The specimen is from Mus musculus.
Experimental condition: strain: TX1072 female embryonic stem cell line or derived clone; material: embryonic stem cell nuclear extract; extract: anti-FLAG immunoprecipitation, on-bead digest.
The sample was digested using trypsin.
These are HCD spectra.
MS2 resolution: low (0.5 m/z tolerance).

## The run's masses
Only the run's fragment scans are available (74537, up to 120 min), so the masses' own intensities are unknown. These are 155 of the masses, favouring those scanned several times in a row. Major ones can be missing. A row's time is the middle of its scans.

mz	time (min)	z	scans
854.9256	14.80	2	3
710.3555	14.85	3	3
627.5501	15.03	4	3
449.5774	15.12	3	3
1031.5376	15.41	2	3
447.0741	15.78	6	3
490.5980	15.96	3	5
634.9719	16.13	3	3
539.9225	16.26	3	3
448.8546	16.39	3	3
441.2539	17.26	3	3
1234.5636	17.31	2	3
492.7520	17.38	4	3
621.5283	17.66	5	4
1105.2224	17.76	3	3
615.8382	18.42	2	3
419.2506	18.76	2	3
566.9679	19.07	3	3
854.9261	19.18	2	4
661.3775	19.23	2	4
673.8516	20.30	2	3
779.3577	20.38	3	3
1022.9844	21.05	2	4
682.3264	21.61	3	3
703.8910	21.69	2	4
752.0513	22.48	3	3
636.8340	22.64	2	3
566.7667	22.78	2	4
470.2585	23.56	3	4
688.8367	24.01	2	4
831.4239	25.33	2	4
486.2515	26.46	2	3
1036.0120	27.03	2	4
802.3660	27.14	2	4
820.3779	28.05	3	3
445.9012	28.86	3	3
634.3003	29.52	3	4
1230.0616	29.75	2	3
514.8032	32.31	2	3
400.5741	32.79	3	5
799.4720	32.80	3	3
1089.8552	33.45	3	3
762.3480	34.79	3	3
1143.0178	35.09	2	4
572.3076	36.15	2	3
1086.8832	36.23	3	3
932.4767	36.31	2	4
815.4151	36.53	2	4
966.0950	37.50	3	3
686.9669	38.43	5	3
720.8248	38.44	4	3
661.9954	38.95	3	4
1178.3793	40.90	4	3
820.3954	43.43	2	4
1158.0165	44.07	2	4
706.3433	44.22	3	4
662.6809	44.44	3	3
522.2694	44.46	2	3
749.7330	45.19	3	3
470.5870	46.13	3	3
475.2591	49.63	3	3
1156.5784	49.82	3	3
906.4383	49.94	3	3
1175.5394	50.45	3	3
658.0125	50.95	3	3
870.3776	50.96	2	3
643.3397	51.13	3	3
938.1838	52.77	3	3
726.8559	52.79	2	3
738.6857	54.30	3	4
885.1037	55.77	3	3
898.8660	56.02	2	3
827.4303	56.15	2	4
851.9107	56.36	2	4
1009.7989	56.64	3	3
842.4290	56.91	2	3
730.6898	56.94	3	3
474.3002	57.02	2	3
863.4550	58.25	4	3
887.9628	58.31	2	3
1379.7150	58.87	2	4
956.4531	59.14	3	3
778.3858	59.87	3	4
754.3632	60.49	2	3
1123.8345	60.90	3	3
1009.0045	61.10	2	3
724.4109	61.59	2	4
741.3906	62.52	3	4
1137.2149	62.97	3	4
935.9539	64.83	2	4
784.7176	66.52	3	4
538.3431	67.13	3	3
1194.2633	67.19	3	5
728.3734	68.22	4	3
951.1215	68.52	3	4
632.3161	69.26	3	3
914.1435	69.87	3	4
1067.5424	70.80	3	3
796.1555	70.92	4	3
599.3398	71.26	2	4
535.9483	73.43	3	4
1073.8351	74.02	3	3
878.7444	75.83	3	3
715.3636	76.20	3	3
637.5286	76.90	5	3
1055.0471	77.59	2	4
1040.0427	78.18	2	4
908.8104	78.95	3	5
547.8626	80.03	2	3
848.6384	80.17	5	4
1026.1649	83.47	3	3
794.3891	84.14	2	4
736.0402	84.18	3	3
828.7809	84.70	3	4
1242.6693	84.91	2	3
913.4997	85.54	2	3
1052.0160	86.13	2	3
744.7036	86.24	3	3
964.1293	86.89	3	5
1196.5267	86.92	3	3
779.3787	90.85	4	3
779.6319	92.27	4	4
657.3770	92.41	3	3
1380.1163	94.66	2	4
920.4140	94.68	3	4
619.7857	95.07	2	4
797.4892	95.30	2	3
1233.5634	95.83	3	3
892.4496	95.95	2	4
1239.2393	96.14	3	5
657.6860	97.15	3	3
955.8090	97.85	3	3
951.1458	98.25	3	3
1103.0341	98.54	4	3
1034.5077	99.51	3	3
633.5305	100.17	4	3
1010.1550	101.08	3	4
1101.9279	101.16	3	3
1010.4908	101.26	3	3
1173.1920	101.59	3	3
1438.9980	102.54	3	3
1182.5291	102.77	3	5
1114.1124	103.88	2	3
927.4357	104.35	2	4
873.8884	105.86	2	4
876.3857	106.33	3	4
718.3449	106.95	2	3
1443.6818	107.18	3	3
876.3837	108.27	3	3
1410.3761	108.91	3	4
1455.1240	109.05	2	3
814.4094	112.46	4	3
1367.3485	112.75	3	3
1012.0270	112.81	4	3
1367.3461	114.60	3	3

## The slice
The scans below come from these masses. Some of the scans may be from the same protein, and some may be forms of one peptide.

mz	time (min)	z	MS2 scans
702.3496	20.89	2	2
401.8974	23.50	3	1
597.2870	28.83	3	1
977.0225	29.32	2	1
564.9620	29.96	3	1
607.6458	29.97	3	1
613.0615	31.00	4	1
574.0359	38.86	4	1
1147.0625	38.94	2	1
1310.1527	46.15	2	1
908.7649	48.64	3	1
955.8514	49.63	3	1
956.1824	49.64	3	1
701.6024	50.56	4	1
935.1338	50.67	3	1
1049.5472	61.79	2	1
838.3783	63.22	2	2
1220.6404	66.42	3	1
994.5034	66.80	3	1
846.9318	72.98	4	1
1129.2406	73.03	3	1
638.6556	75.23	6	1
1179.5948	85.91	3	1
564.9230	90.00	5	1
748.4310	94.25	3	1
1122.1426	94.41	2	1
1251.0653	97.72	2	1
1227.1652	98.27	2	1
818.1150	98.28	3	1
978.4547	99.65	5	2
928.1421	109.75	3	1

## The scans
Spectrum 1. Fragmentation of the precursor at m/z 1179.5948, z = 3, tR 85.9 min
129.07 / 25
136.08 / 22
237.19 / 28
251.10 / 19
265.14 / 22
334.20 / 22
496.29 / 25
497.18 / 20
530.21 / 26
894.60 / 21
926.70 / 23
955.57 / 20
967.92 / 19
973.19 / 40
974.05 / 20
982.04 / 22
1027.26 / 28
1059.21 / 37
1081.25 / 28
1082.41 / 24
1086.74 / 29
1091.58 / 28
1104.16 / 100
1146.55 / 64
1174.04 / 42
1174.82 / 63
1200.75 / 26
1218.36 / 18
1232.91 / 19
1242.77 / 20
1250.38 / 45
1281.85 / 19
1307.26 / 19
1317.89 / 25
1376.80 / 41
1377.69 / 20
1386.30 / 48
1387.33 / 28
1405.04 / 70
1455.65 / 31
Candidate: TYSYLTPDLWKETVFTKSPYQEFTDHLVK, probability 60%
Interpreted peaks: y23^2 1405.04; y11 1376.80; b16^2 973.19; y24^2 1455.65; b18^2 1081.25; a2 237.19; y27^3 1091.58; y1-H2O 129.07; y4 496.29; b3-H2O 334.20; Y immonium 136.08; b2 265.14; y11+i 1377.69

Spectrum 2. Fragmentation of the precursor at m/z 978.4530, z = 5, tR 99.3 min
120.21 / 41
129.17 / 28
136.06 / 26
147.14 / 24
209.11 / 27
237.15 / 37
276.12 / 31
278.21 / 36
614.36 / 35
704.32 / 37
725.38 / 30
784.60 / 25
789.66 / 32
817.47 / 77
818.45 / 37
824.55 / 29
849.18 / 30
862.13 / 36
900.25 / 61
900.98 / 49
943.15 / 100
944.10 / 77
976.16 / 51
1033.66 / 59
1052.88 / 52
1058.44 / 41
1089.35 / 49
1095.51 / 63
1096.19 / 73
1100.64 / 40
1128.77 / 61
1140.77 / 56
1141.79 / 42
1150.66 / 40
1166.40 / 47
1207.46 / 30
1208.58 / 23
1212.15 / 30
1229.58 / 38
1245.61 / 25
Candidate: none found

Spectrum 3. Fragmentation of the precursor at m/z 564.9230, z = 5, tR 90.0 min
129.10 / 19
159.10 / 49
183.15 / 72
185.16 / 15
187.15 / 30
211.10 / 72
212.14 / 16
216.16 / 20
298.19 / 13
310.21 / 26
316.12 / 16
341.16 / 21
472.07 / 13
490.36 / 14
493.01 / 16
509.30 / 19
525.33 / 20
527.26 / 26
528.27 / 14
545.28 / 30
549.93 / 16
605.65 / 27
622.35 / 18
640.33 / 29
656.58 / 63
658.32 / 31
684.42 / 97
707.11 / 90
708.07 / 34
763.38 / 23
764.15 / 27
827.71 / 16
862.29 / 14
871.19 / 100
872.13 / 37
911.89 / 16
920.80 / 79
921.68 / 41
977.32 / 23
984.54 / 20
Candidate: SVEQTLLPLVSQITTLINHKDNTKK, probability 99%
Interpreted peaks: y15^2 871.19; y18^3 684.42; y12^2 707.11; y16^2 920.80; y11^2 656.58; a2 159.10; b6 658.32; b2 187.15; b5 545.28; b6-H2O 640.33; b5-H2O 527.26; y13^2 763.38; y17^2 977.32; y8 984.54; y13^3 509.30; y1-H2O 129.10; y14^2 827.71; b3 316.12; y8^2 493.01; y4 490.36; b3-H2O 298.19

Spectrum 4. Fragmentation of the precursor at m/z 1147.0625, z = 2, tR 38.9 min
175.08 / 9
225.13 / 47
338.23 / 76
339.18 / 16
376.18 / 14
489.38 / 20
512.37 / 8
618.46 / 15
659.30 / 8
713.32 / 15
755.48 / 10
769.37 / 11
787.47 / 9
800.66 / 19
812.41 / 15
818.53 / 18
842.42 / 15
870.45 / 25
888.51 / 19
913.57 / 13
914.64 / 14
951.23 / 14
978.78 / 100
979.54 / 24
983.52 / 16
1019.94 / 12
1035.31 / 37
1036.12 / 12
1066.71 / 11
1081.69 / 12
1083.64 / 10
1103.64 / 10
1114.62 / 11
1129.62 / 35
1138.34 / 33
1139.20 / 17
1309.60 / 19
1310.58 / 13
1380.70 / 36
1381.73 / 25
Candidate: SHLPYDVTPEQALSHSEVQR, probability 99%
Interpreted peaks: y17^2 978.78; b3 338.23; b2 225.13; y18^2 1035.31; y12 1380.70; precursor-H2O^2 1138.34; y12+i 1381.73; y5 618.46; b6 713.32; b7 812.41; y7 842.42; b8 913.57; y19^2 1103.64; y6 755.48; y1 175.08

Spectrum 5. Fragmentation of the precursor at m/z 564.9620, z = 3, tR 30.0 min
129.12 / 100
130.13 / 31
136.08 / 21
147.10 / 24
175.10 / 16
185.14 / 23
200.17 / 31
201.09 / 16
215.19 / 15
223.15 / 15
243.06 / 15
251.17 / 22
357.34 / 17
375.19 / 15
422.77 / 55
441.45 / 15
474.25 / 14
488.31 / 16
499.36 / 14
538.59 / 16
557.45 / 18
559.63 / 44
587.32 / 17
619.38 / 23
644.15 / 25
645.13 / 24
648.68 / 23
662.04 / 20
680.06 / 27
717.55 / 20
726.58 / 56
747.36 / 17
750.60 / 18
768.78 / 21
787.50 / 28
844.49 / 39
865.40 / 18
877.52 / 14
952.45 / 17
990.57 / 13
Candidate: KNKEQLSDMMILDK, probability 99%
Interpreted peaks: y1-H2O 129.12; y1 147.10; y5 619.38; y11^2 662.04; y7 865.40; y8 952.45; y4 488.31; a2 215.19; y3 375.19; b2 243.06

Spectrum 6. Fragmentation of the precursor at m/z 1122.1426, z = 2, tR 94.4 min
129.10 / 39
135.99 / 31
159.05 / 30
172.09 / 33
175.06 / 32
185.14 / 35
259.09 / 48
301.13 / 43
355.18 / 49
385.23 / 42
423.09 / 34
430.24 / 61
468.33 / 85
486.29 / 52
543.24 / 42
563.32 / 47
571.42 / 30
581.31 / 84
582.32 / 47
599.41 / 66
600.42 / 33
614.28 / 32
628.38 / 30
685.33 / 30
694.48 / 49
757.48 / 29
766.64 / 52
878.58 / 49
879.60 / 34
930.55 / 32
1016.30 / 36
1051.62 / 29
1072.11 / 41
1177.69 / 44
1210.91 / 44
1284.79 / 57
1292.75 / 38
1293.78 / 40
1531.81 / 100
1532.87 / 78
Candidate: TLSALLLPAAGLEDVSLHVAPR, probability 90%
Interpreted peaks: y15 1531.81; b5-H2O 468.33; b6-H2O 581.31; y15+i 1532.87; b6 599.41; b5 486.29; y15^2 766.64; b7-H2O 694.48; b4-H2O 355.18; y8 878.58; y21^2 1072.11; y12 1292.75; y8+i 879.60; b6+i 600.42; y1 175.06; a6 571.42; y15-H2O^2 757.48

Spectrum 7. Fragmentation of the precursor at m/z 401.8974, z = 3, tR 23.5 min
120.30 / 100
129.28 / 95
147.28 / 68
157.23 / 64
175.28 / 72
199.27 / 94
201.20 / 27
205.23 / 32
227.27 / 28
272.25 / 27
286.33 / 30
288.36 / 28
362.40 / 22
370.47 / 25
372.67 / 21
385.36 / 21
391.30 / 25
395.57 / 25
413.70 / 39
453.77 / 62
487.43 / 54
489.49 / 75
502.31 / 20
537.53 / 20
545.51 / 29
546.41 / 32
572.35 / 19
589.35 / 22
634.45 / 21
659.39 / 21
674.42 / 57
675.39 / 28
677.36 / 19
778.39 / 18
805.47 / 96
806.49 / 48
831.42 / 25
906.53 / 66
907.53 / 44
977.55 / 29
Candidate: ILATMERLEK, probability 99%
Interpreted peaks: y6 805.47; a2 199.27; y8^2 489.49; y1 147.28; y7 906.53; y7^2 453.77; y5 674.42; y6+i 806.49; y7+i 907.53; y4 545.51; y8 977.55; y5+i 675.39; b2 227.27; b6 659.39

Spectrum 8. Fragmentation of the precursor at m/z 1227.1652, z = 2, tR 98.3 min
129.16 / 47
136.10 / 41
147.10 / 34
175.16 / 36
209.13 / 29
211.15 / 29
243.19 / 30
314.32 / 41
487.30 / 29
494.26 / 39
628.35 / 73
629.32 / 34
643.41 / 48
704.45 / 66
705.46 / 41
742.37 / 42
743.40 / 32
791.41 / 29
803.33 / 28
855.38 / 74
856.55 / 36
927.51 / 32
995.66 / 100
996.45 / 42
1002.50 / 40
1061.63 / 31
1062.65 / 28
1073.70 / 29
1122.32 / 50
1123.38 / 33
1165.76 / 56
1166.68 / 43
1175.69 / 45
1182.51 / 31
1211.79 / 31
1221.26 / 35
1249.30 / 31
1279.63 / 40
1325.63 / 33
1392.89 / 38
Candidate: LEAYQHLFYLLQTQ(deam)PIYLAK, probability 35%; or LEAYQHLFYLLQ(deam)TQPIYLAK, probability 35%; or LEAYQHLFYLLQTQPIYLAK via the M+1 peak, probability 15%
Interpreted peaks under the best match: b7 855.38; y6 704.45; y1-H2O 129.16; y10 1175.69; b6 742.37; Y immonium 136.10; b3 314.32; b8 1002.50; y4 494.26; b7+i 856.55; y1 147.10; b2 243.19; y13-H2O^2 or y13-NH3^2 791.41; y9 1062.65

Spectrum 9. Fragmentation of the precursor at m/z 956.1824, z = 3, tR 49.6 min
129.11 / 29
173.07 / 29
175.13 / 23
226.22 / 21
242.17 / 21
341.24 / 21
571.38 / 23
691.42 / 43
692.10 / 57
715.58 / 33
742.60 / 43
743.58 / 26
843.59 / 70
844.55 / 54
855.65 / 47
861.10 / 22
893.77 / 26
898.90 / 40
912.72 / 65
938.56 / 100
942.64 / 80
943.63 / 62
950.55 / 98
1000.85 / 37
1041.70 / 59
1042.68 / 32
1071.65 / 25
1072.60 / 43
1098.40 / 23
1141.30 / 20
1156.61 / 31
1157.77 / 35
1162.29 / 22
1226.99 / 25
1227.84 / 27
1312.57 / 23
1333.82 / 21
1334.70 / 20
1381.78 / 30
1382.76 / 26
Candidate: TALQEEIKSKVEQPQDVVTGNPTVVR via the M+1 peak, probability 85%
Interpreted peaks: y9 942.64; y8 843.59; y10 1041.70; b15^2 855.65; y7 742.60; y13^2 691.42; y24^3 898.90; b9 1000.85; y10+i 1042.68; y11 1156.61; y13 1381.78; b2 173.07; b11 1227.84; y7+i 743.58; y22^2 1226.99; y5 571.38; y1 175.13; y21^2 1162.29

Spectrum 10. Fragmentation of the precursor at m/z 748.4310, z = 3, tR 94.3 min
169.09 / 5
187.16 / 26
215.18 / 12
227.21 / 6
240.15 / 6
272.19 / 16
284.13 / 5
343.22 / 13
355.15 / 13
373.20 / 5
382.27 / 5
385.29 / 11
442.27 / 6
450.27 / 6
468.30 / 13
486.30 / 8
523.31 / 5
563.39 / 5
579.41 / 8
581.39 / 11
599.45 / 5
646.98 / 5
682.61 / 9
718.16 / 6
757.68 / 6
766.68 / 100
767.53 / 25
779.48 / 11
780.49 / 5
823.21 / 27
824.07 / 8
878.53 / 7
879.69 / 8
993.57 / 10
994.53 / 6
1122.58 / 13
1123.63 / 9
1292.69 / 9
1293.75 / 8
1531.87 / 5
The same neutral mass as scan 6, in a different charge state and at about the same time. The peaks in common include scan 6's b5, b6, y8, y12, y15 and y15^2.
Candidate: TLSALLLPAAGLEDVSLHVAPR, probability 99%
Interpreted peaks: y15^2 766.68; y16^2 823.21; a2 187.16; y2 272.19; b5-H2O 468.30; y10 1122.58; b4-H2O 355.15; y3 343.22; b2 215.18; y7 779.48; b6-H2O 581.39; y9 993.57; y12 1292.69; y13^2 682.61; y10+i 1123.63; y5 579.41; y17^2 879.69; b5 486.30; y12+i 1293.75; y8 878.53; y4 442.27; y14^2 718.16; y9+i 994.53; b6 599.45; b3-H2O 284.13; b4 373.20; y12^2 646.98; y15 1531.87; y7+i 780.49

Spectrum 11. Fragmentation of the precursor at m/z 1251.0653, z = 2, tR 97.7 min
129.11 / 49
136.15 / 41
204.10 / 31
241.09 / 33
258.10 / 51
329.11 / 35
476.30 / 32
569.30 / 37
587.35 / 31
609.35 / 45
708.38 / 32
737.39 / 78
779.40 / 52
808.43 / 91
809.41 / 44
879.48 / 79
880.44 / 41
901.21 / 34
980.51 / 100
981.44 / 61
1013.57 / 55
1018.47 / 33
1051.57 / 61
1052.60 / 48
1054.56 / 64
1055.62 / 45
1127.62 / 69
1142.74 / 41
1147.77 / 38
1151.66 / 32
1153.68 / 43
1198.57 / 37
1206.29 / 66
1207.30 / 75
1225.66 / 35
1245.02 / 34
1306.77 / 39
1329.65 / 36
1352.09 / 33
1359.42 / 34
Candidate: EEAQEIDCNDEAVFQAVDFSLK via the M+1 peak, probability 90%
Interpreted peaks: y9 1054.56; y7 779.40; y1-H2O 129.11; y9+i 1055.62; y5 609.35; y10 1153.68; b5-H2O 569.30; b2-H2O 241.09; y6 708.38; b5 587.35

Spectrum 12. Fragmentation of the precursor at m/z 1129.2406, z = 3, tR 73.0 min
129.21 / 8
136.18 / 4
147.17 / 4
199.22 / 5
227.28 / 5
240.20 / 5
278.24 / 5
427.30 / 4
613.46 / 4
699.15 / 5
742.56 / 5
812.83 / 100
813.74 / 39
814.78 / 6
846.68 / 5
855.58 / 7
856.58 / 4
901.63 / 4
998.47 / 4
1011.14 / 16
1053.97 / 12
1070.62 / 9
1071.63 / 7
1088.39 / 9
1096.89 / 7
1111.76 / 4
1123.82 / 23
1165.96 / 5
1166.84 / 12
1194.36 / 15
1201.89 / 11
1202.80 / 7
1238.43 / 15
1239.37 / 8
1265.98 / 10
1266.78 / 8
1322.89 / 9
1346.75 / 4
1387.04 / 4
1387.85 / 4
Candidate: LLEKEEIQAGVAVAN(deam)EKGDEEQTMLQAVWR, probability 50%; or LLEKEEIQAGVAVANEKGDEEQTMLQAVWR via the M+1 peak, probability 15%; or LLEKEEIQAGVAVANEKGDEEQTMLQ(deam)AVWR, probability 5%; or LLEKEEIQAGVAVANEKGDEEQ(deam)TMLQAVWR, probability 5%
Interpreted peaks under the best match: y27^3 1011.14; y28^3 or b20-H2O^2 1053.97; y21^2 1166.84; y22^2 1201.89; y23^2 1265.98; y19^2 1088.39; y24^2 1322.89; b7 855.58; b6 742.56; b2 227.28; a2 199.22; b10 1111.76; y25^2 1387.04; b5 613.46; y15-H2O^2 901.63; b19^2 998.47; b7+i 856.58

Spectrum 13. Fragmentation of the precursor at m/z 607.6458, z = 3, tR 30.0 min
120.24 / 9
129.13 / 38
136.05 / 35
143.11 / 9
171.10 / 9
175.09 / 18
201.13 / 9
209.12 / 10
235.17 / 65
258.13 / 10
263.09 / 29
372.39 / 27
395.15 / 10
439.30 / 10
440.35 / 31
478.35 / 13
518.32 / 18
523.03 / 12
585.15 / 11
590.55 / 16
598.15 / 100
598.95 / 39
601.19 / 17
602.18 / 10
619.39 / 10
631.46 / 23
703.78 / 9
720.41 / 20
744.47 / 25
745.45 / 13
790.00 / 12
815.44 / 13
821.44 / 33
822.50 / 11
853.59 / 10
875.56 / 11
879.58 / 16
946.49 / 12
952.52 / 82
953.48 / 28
Candidate: NKEQLSDMMILDKQK, probability 99%
Interpreted peaks: y1-H2O 129.13; y6 744.47; y5 631.46; y4 518.32; b7 815.44; y6+i 745.45; y13^2 790.00; b8 946.49; y7 875.56

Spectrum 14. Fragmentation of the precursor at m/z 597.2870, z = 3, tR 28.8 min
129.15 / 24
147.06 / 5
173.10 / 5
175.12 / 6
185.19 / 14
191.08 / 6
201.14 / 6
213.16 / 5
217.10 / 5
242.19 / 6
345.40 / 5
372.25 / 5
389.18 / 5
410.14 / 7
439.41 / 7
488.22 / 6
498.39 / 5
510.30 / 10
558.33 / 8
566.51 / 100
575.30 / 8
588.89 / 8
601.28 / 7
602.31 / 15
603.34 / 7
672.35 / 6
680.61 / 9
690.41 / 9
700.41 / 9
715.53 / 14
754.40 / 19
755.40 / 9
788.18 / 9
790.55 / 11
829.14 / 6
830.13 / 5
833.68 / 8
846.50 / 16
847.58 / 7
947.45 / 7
Candidate: unassigned

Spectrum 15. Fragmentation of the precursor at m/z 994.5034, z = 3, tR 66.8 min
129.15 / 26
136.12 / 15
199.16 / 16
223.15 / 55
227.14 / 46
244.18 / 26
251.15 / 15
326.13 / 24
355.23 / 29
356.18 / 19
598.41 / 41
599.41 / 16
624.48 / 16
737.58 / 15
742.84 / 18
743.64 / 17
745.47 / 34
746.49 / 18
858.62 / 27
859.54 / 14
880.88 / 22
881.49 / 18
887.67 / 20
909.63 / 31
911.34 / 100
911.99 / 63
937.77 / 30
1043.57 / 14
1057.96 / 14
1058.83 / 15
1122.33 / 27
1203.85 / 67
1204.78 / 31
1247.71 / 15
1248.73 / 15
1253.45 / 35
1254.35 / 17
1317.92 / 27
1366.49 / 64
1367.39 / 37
Candidate: SYPEVYQERFPTPESEALLFPEKPK, probability 90%
Interpreted peaks: y23^3 911.34; y20^2 1203.85; y23^2 1366.49; a2 223.15; y2-NH3 227.14; y5 598.41; y21^2 1253.45; y6 745.47; y3-NH3 355.23; y22^2 1317.92; y7 858.62; y19^2 1122.33; y1-H2O 129.15; y2 244.18; y6+i 746.49; y5+i 599.41; Y immonium 136.12; b2 251.15; y18^2 1057.96; y7+i 859.54

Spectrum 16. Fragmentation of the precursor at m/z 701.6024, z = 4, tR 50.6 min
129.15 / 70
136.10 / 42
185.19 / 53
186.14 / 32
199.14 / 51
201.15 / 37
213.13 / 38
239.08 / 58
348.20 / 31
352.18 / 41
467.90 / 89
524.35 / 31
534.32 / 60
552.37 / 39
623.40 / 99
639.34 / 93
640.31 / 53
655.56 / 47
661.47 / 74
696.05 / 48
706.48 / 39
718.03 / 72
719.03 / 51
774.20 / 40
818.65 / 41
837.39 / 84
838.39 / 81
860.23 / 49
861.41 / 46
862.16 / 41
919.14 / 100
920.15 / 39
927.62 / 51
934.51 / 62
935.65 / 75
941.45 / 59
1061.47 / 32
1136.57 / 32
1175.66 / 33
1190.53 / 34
Candidate: THLSLATNEDSSLLGKDSPPTPTMYK, probability 99%
Interpreted peaks: y17^2 919.14; b6 623.40; y5 639.34; y8^2 467.90; y7 837.39; b18^2 935.65; y12^2 661.47; y13^2 718.03; y8 934.51; b5-H2O 534.32; b2 239.08; Y immonium 136.10; b3 352.18; b5 552.37; y10 1136.57

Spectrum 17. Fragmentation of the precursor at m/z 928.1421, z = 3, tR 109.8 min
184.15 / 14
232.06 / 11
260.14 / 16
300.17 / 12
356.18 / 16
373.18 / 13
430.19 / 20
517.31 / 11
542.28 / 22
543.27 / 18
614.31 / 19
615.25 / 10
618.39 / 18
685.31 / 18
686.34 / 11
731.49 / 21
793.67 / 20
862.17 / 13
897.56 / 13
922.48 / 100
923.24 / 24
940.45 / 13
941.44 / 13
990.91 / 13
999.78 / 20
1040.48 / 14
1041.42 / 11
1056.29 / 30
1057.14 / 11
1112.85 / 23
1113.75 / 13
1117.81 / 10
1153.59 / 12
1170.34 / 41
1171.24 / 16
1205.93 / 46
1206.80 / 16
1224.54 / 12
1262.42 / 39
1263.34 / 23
Candidate: QMLADLIQFHPGESLEEILTSSAPR, probability 99%
Interpreted peaks: precursor-H2O^3 922.48; y22^2 1205.93; y21^2 1170.34; y23^2 1262.42; y19^2 1056.29; y20^2 1112.85; b5-NH3 542.28; y7 731.49; y4 430.19; y15^2 793.67; y18^2 999.78; y6 618.39; b3-NH3 356.18; b2 260.14; b3 373.18; y16^2 862.17; a2 232.06; y5 517.31

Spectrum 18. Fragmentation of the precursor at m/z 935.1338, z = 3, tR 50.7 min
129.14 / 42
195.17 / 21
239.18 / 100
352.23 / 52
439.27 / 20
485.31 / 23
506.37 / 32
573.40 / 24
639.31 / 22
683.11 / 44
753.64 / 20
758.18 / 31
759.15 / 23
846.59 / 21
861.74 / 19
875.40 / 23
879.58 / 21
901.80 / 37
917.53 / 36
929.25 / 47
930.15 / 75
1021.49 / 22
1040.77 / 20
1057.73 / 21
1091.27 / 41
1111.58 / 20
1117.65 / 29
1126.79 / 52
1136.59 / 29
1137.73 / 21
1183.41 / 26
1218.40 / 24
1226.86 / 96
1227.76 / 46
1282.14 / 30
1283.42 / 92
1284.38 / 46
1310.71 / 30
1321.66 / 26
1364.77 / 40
The same neutral mass as scan 16, at another charge and at about the same time. Recurring here: that scan's b2, b3, y5 and y10.
Candidate: THLSLATNEDSSLLGKDSPPTPTMYK, probability 90%
Interpreted peaks: b2 239.18; y23^2 1226.86; y24^2 1283.42; b3 352.23; y21^2 1126.79; precursor-H2O^3 929.25; y1-H2O 129.14; y20^2 1091.27; y25^3 901.80; y21-H2O^2 1117.65; y10 1136.59; y22^2 1183.41; y12 1321.66; y9 1021.49; y5 639.31; y10+i 1137.73; y19^2 1040.77; b4 439.27; y16^2 861.74

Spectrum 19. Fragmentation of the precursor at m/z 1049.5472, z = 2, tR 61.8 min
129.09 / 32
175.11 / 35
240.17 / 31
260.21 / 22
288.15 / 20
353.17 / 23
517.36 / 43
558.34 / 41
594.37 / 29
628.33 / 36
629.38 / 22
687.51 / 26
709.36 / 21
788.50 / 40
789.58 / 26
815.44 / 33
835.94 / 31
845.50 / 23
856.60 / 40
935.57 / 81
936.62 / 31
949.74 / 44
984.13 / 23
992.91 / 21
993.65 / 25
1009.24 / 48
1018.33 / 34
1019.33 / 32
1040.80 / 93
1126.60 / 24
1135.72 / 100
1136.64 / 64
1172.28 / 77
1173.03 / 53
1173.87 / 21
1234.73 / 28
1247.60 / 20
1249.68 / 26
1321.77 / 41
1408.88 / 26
Candidate: LSGETDSSSVSIFTGIKELK, probability 99%
Interpreted peaks: y10 1135.72; precursor-H2O^2 1040.80; y8 935.57; y10+i 1136.64; y18^2 949.74; y4 517.36; y12 1321.77; y16^2 856.60; y7 788.50; y1-H2O 129.09; b3-H2O 240.17; y8+i 936.62; y11 1234.73; y6 687.51; y7+i 789.58; y13 1408.88; y19-H2O^2 984.13; y2 260.21; y19^2 992.91

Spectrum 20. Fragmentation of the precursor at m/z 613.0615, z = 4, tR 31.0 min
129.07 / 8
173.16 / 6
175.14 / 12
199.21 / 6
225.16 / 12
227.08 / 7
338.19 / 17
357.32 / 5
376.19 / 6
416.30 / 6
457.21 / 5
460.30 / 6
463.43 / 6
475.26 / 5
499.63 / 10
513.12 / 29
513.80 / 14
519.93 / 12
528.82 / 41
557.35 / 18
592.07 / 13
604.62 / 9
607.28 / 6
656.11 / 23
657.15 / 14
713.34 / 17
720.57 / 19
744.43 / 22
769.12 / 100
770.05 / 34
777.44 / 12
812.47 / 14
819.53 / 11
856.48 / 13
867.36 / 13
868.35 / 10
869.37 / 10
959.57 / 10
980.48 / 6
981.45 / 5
Compared with scan 4, the neutral mass is about 156.11 Da heavier. The peaks in common include that scan's b2, b3, b6, b7 and y1.
Candidate: SHLPYDVTPEQALSHSEVQRR, probability 99%
Interpreted peaks: y13^2 769.12; y13^3 513.12; y11^2 656.11; y12^2 720.57; b3 338.19; b6 713.34; b7 812.47; y10^2 592.07; b2 225.16; y1 175.14; y14^2 819.53; y15^2 869.37; y8-H2O 980.48; b8^2 457.21; b6^2 357.32

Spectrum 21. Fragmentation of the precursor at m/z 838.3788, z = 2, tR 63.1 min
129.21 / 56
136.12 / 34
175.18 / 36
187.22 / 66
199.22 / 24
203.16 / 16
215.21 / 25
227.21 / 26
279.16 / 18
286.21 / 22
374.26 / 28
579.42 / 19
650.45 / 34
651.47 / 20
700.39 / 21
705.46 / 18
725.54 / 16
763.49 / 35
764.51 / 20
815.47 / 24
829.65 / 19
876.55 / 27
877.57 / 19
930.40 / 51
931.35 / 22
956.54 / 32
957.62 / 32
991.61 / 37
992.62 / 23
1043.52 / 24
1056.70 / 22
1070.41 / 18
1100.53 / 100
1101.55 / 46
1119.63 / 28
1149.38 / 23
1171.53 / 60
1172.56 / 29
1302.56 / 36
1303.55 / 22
Candidate: LLM(ox)MAGIDDCYTSAR, probability 98%
Interpreted peaks: y10 1100.53; y11 1171.53; y8 930.40; y10+i 1101.55; y12 1302.56; y1 175.18; Y immonium 136.12; y11+i 1172.56; b3 374.26; b2 227.21; a2 199.22; y9 1043.52; y7 815.47; y12+i 1303.55; y8+i 931.35; y6 700.39; y5-H2O 579.42; precursor-H2O^2 829.65; y13^2 725.54

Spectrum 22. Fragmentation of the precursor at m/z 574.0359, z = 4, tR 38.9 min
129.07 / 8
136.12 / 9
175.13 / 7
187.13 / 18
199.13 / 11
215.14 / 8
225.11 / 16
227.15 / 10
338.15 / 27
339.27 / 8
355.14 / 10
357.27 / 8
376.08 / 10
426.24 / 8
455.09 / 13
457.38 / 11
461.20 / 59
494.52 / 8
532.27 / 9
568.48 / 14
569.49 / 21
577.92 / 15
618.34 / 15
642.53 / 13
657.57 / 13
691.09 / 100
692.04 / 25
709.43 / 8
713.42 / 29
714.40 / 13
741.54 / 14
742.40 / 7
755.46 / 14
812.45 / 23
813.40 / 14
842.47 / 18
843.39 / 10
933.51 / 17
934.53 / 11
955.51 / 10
Same neutral mass as scan 4, in a different charge state and at about the same time. Shared peaks include scan 4's b2, b3, b6, b7, y1, y5, y6 and y7.
Candidate: SHLPYDVTPEQALSHSEVQR, probability 99%
Interpreted peaks: y12^2 691.09; y12^3 461.20; b6 713.42; b3 338.15; b7 812.45; y7 842.47; b2 225.11; y5 618.34; y10^2 577.92; b7+i 813.40; y13^2 741.54; y6 755.46; y11^2 642.53; b6+i 714.40; b8^2 457.38; y7+i 843.39; y8 955.51; Y immonium 136.12; b6^2 357.27; y1 175.13

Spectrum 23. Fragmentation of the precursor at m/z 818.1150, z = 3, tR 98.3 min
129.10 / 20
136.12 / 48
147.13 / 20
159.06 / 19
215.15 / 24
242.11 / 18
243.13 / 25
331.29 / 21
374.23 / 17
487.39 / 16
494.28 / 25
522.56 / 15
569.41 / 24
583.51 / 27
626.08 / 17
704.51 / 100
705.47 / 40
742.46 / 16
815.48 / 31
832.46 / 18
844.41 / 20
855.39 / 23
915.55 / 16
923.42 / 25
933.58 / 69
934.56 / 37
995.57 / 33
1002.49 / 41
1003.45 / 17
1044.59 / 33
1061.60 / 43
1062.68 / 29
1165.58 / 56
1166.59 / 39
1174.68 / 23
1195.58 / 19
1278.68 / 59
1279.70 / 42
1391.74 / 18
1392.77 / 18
Candidate: LEAYQHLFYLLQTQPIYLAK, probability 99%
Interpreted peaks: y6 704.51; y8 933.58; b10 1278.68; b9 1165.58; Y immonium 136.12; y9 1061.60; b10+i 1279.70; b8 1002.49; y6+i 705.47; b9+i 1166.59; y8+i 934.56; y9-NH3 1044.59; y7-NH3 815.48; y9+i 1062.68; b9^2 583.51; y4 494.28; b2 243.13; b15^2 923.42; a2 215.15; b7 855.39; y10 1174.68; y3 331.29; y1 147.13; y1-H2O 129.10; y7 832.46; b11 1391.74; b11+i 1392.77; b8+i 1003.45; b6 742.46; y8-H2O or y15-H2O^2 915.55

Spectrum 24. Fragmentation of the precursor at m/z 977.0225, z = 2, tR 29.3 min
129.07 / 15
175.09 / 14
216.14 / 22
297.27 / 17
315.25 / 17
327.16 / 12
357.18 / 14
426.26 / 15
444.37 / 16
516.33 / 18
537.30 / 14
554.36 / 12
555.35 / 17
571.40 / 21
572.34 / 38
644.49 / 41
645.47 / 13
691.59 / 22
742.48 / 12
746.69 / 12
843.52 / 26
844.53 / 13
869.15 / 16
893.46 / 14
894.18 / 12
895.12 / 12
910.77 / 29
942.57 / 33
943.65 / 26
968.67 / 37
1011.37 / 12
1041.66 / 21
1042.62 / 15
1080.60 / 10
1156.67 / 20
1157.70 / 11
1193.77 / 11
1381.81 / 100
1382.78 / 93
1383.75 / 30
Candidate: SKVEQPQDVVTGNPTVVR, probability 99%
Interpreted peaks: y13 1381.81; b5 572.34; y9 942.57; y8 843.52; y13^2 691.59; b2 216.14; y10 1041.66; y5 571.40; y11 1156.67; b5-NH3 555.35; b3 315.25; b3-H2O 297.27; b4 444.37; y10+i 1042.62; b4-H2O 426.26; y1 175.09; y8+i 844.53; y7 742.48; y14-H2O^2 746.69; b5-H2O or y5-NH3 554.36; y11+i 1157.70

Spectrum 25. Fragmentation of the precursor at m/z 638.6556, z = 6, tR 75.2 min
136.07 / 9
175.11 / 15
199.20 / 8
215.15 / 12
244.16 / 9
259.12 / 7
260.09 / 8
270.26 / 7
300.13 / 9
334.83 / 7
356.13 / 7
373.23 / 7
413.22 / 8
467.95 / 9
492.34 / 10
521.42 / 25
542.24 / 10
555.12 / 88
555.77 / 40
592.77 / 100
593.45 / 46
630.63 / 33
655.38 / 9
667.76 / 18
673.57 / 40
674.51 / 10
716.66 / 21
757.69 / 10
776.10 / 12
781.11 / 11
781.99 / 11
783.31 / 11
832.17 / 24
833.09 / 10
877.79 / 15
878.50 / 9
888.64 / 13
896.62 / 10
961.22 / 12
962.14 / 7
Candidate: QMLADLIQFHPGESLEEILTSSAPREHEEAHRR, probability 90%
Interpreted peaks: y17^3 673.57; y16^3 630.63; y14^2 or b15-H2O^2 832.17; y18^3 716.66; y23^3 877.79; y1 175.11; y15^2 888.64; b17-H2O^2 961.22; y20^3 783.31; b16-H2O^2 or b8-NH3 896.62; b5-NH3 542.24; b6-NH3 655.38; y7^2 467.95; b2 260.09; b3-NH3 356.13; b3 373.23; y5^2 334.83; y4^2 270.26

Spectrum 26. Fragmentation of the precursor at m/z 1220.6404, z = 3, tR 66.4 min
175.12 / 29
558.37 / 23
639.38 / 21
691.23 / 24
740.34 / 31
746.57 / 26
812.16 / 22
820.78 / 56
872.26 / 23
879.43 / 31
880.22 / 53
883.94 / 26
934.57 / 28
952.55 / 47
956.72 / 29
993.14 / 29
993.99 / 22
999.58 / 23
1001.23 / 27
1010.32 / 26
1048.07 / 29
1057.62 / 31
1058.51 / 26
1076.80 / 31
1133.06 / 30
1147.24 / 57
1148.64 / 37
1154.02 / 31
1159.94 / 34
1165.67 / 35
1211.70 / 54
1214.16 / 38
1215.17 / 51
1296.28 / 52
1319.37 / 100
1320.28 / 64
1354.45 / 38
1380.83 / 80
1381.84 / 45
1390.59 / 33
Candidate: no reliable match

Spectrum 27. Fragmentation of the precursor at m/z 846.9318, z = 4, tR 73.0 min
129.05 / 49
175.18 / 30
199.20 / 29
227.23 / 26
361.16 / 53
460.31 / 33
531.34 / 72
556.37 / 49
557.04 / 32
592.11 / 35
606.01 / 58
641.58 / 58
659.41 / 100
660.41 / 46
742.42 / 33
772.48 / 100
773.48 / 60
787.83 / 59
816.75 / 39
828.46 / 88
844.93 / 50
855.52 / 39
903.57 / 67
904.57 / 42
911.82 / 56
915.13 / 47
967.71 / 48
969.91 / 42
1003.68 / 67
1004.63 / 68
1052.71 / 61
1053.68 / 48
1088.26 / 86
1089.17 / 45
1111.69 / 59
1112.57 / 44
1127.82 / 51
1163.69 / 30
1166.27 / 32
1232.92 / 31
Candidate: LLEKEEIQAGVAVANEKGDEEQTMLQAVWR, probability 99%
Interpreted peaks: y5 659.41; y6 772.48; b23^3 828.46; y19^2 1088.26; y4 531.34; y8 1004.63; y7 903.57; y18^2 1052.71; y6+i 773.48; b10 1111.69; b11^2 606.01; b12^2 641.58; y2 361.16; b10^2 556.37; y16^2 967.71; y5+i 660.41; b10+i 1112.57; y7+i 904.57; b7 855.52; b6 742.42; y3 460.31; y21^2 1166.27; y1 175.18; a2 199.20; b2 227.23

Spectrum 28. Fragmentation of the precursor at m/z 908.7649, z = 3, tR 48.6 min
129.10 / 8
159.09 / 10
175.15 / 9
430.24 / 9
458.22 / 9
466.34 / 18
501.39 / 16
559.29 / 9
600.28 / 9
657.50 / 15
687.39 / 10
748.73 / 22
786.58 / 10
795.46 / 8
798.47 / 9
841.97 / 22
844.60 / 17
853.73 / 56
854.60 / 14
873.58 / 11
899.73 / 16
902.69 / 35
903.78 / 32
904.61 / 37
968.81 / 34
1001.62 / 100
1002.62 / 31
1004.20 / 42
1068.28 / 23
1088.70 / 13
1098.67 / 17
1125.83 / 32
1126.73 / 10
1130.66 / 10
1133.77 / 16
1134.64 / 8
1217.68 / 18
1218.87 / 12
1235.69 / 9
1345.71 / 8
Candidate: LSSWDQAETPGHTPSLRWDETPGR via the M+1 peak, probability 85%
Interpreted peaks: y15^2 853.73; y18^2 1004.20; precursor-H2O^3 902.69; y17^2 968.81; y20^2 1125.83; y19^2 1068.28; y22^3 841.97; y15-H2O^2 or b23-H2O^3 844.60; y11^2 657.50; W immonium 159.09; y4 430.24; y5 559.29; y1 175.15

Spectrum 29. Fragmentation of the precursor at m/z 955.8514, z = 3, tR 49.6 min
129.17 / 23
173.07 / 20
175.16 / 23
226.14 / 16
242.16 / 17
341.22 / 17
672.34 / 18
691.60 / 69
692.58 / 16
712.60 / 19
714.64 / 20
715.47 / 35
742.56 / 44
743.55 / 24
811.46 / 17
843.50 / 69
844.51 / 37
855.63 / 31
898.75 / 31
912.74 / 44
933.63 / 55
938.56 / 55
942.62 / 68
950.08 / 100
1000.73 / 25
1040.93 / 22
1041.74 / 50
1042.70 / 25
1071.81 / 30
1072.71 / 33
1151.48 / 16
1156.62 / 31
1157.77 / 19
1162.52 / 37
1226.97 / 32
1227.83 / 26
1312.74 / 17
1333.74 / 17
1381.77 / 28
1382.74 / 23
Against scan 24, this peptide measures about 912.50 Da heavier. Shared peaks include scan 24's y1, y7, y8, y9, y10, y11, y13 and y13^2.
Candidate: TALQEEIKSKVEQPQDVVTGNPTVVR, probability 99%
Interpreted peaks: precursor-H2O^3 950.08; y8 843.50; y13^2 691.60; y9 942.62; y17^2 933.63; y10 1041.74; y7 742.56; y8+i 844.51; y21^2 1162.52; y22^2 1226.97; b15^2 855.63; y11 1156.62; y24^3 898.75; y13 1381.77; b9 1000.73; y10+i 1042.70; y7+i 743.55; y1 175.16; y19^2 1040.93; b2 173.07; y11+i 1157.77; b6 672.34

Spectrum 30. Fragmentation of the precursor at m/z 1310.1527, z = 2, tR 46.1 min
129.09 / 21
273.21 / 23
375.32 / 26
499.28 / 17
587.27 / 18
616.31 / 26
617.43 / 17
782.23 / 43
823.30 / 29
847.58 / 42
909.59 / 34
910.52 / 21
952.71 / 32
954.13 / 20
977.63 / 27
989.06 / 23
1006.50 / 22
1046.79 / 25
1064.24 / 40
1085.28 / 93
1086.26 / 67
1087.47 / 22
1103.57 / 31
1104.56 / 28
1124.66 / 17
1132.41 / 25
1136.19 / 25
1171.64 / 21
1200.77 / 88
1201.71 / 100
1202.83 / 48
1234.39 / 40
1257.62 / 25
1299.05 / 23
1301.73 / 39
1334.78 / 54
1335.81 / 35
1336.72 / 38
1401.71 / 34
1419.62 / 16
Candidate: GSLEITESQSADAEPPPPPKPDLSR via the M+1 peak, probability 80%; or GSLEITESQ(deam)SADAEPPPPPKPDLSR, probability 5%
Interpreted peaks under the best match: y11 1200.77; y8 909.59; b14-NH3 1401.71; b11 1103.57; y3 375.32; y9 1006.50; y8+i 910.52; y5 587.27

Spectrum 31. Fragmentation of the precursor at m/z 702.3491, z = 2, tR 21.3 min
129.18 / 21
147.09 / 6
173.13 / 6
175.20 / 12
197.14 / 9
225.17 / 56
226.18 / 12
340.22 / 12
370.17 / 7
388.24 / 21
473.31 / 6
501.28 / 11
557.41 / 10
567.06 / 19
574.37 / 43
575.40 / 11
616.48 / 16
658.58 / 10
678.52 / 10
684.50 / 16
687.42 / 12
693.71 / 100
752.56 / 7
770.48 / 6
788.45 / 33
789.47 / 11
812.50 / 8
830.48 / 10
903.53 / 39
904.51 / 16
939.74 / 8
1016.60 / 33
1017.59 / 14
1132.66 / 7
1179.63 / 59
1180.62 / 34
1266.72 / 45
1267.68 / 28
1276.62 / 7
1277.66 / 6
Candidate: HSYIDTIPQSSR, probability 99%
Interpreted peaks: precursor-H2O^2 693.71; y10 1179.63; b2 225.17; y11 1266.72; y5 574.37; y8 903.53; y10+i 1180.62; y9 1016.60; y7 788.45; y11+i 1267.68; b3 388.24; y8+i 904.51; b5 616.48; y9+i 1017.59; y6 687.42; y1 175.20; b4 501.28; y7+i 789.47; y5+i 575.40; y5-NH3 557.41; b7 830.48; a2 197.14; b7-H2O 812.50; b3-H2O 370.17; a4 473.31; y7-H2O 770.48

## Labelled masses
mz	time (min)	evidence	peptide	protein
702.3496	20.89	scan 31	HSYIDTIPQSSR	Cdkl5
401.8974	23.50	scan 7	ILATMERLEK	Ctnnal1
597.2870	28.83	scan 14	unknown	-
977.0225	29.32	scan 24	SKVEQPQDVVTGNPTVVR	Iqgap3
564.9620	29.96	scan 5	KNKEQLSDMMILDK	Iqgap3
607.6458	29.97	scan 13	NKEQLSDMMILDKQK	Iqgap3
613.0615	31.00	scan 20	SHLPYDVTPEQALSHSEVQRR	Iqgap3
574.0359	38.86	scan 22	SHLPYDVTPEQALSHSEVQR	Iqgap3
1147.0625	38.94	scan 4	SHLPYDVTPEQALSHSEVQR	Iqgap3
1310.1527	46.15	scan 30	GSLEITESQSADAEPPPPPKPDLSR via the M+1 peak (uncertain)	Zdhhc5
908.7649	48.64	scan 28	LSSWDQAETPGHTPSLRWDETPGR via the M+1 peak	Sf3b1
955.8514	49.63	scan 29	TALQEEIKSKVEQPQDVVTGNPTVVR	Iqgap3
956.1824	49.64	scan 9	TALQEEIKSKVEQPQDVVTGNPTVVR via the M+1 peak	Iqgap3
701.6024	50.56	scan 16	THLSLATNEDSSLLGKDSPPTPTMYK	Zdhhc5
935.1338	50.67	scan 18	THLSLATNEDSSLLGKDSPPTPTMYK	Zdhhc5
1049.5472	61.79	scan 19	LSGETDSSSVSIFTGIKELK	Ctnnal1
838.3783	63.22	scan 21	LLM(ox)MAGIDDCYTSAR	Rps2
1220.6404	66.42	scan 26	unknown	-
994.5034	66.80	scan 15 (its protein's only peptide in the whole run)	SYPEVYQERFPTPESEALLFPEKPK	Depdc1b (rests on one peptide)
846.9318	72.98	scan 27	LLEKEEIQAGVAVANEKGDEEQTMLQAVWR	Iqgap3
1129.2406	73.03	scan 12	LLEKEEIQAGVAVAN(deam)EKGDEEQTMLQAVWR (uncertain)	Iqgap3
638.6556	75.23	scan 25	QMLADLIQFHPGESLEEILTSSAPREHEEAHRR	Iqgap3
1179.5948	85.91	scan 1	TYSYLTPDLWKETVFTKSPYQEFTDHLVK (uncertain)	Rps2, if the peptide is right
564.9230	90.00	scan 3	SVEQTLLPLVSQITTLINHKDNTKK	Ctnnal1
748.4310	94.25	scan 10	TLSALLLPAAGLEDVSLHVAPR	Iqgap3
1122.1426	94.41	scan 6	TLSALLLPAAGLEDVSLHVAPR	Iqgap3
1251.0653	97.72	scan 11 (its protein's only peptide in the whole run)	EEAQEIDCNDEAVFQAVDFSLK via the M+1 peak	Kng1 (rests on one peptide)
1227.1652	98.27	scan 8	LEAYQHLFYLLQTQ(deam)PIYLAK (modification uncertain)	Iqgap3
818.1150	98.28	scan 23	LEAYQHLFYLLQTQPIYLAK	Iqgap3
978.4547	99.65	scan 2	unknown	-
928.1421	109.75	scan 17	QMLADLIQFHPGESLEEILTSSAPR	Iqgap3

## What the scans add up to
- Scans 3, 7 and 19: 3 peptides of Alpha-catulin (Ctnnal1, O88327). These scans cover residues 35-59, 173-182 and 280-299 of its 731 residues.
- Scans 4, 5, 6, 8, 9, 10, 12, 13, 17, 20, 22, 23, 24, 25, 27 and 29: 11 peptides of IQ motif containing GTPase activating protein 3 (Iqgap3, F8VQ29). These scans cover residues 354-383, 544-565, 926-941, 954-973, 1013-1038, 1095-1115 and 1372-1404 of its 1632 residues.
- Scans 16, 18 and 30: 2 peptides of Palmitoyltransferase ZDHHC5 (Zdhhc5, Q8VDZ4). These scans cover residues 298-322 and 328-353 of its 715 residues.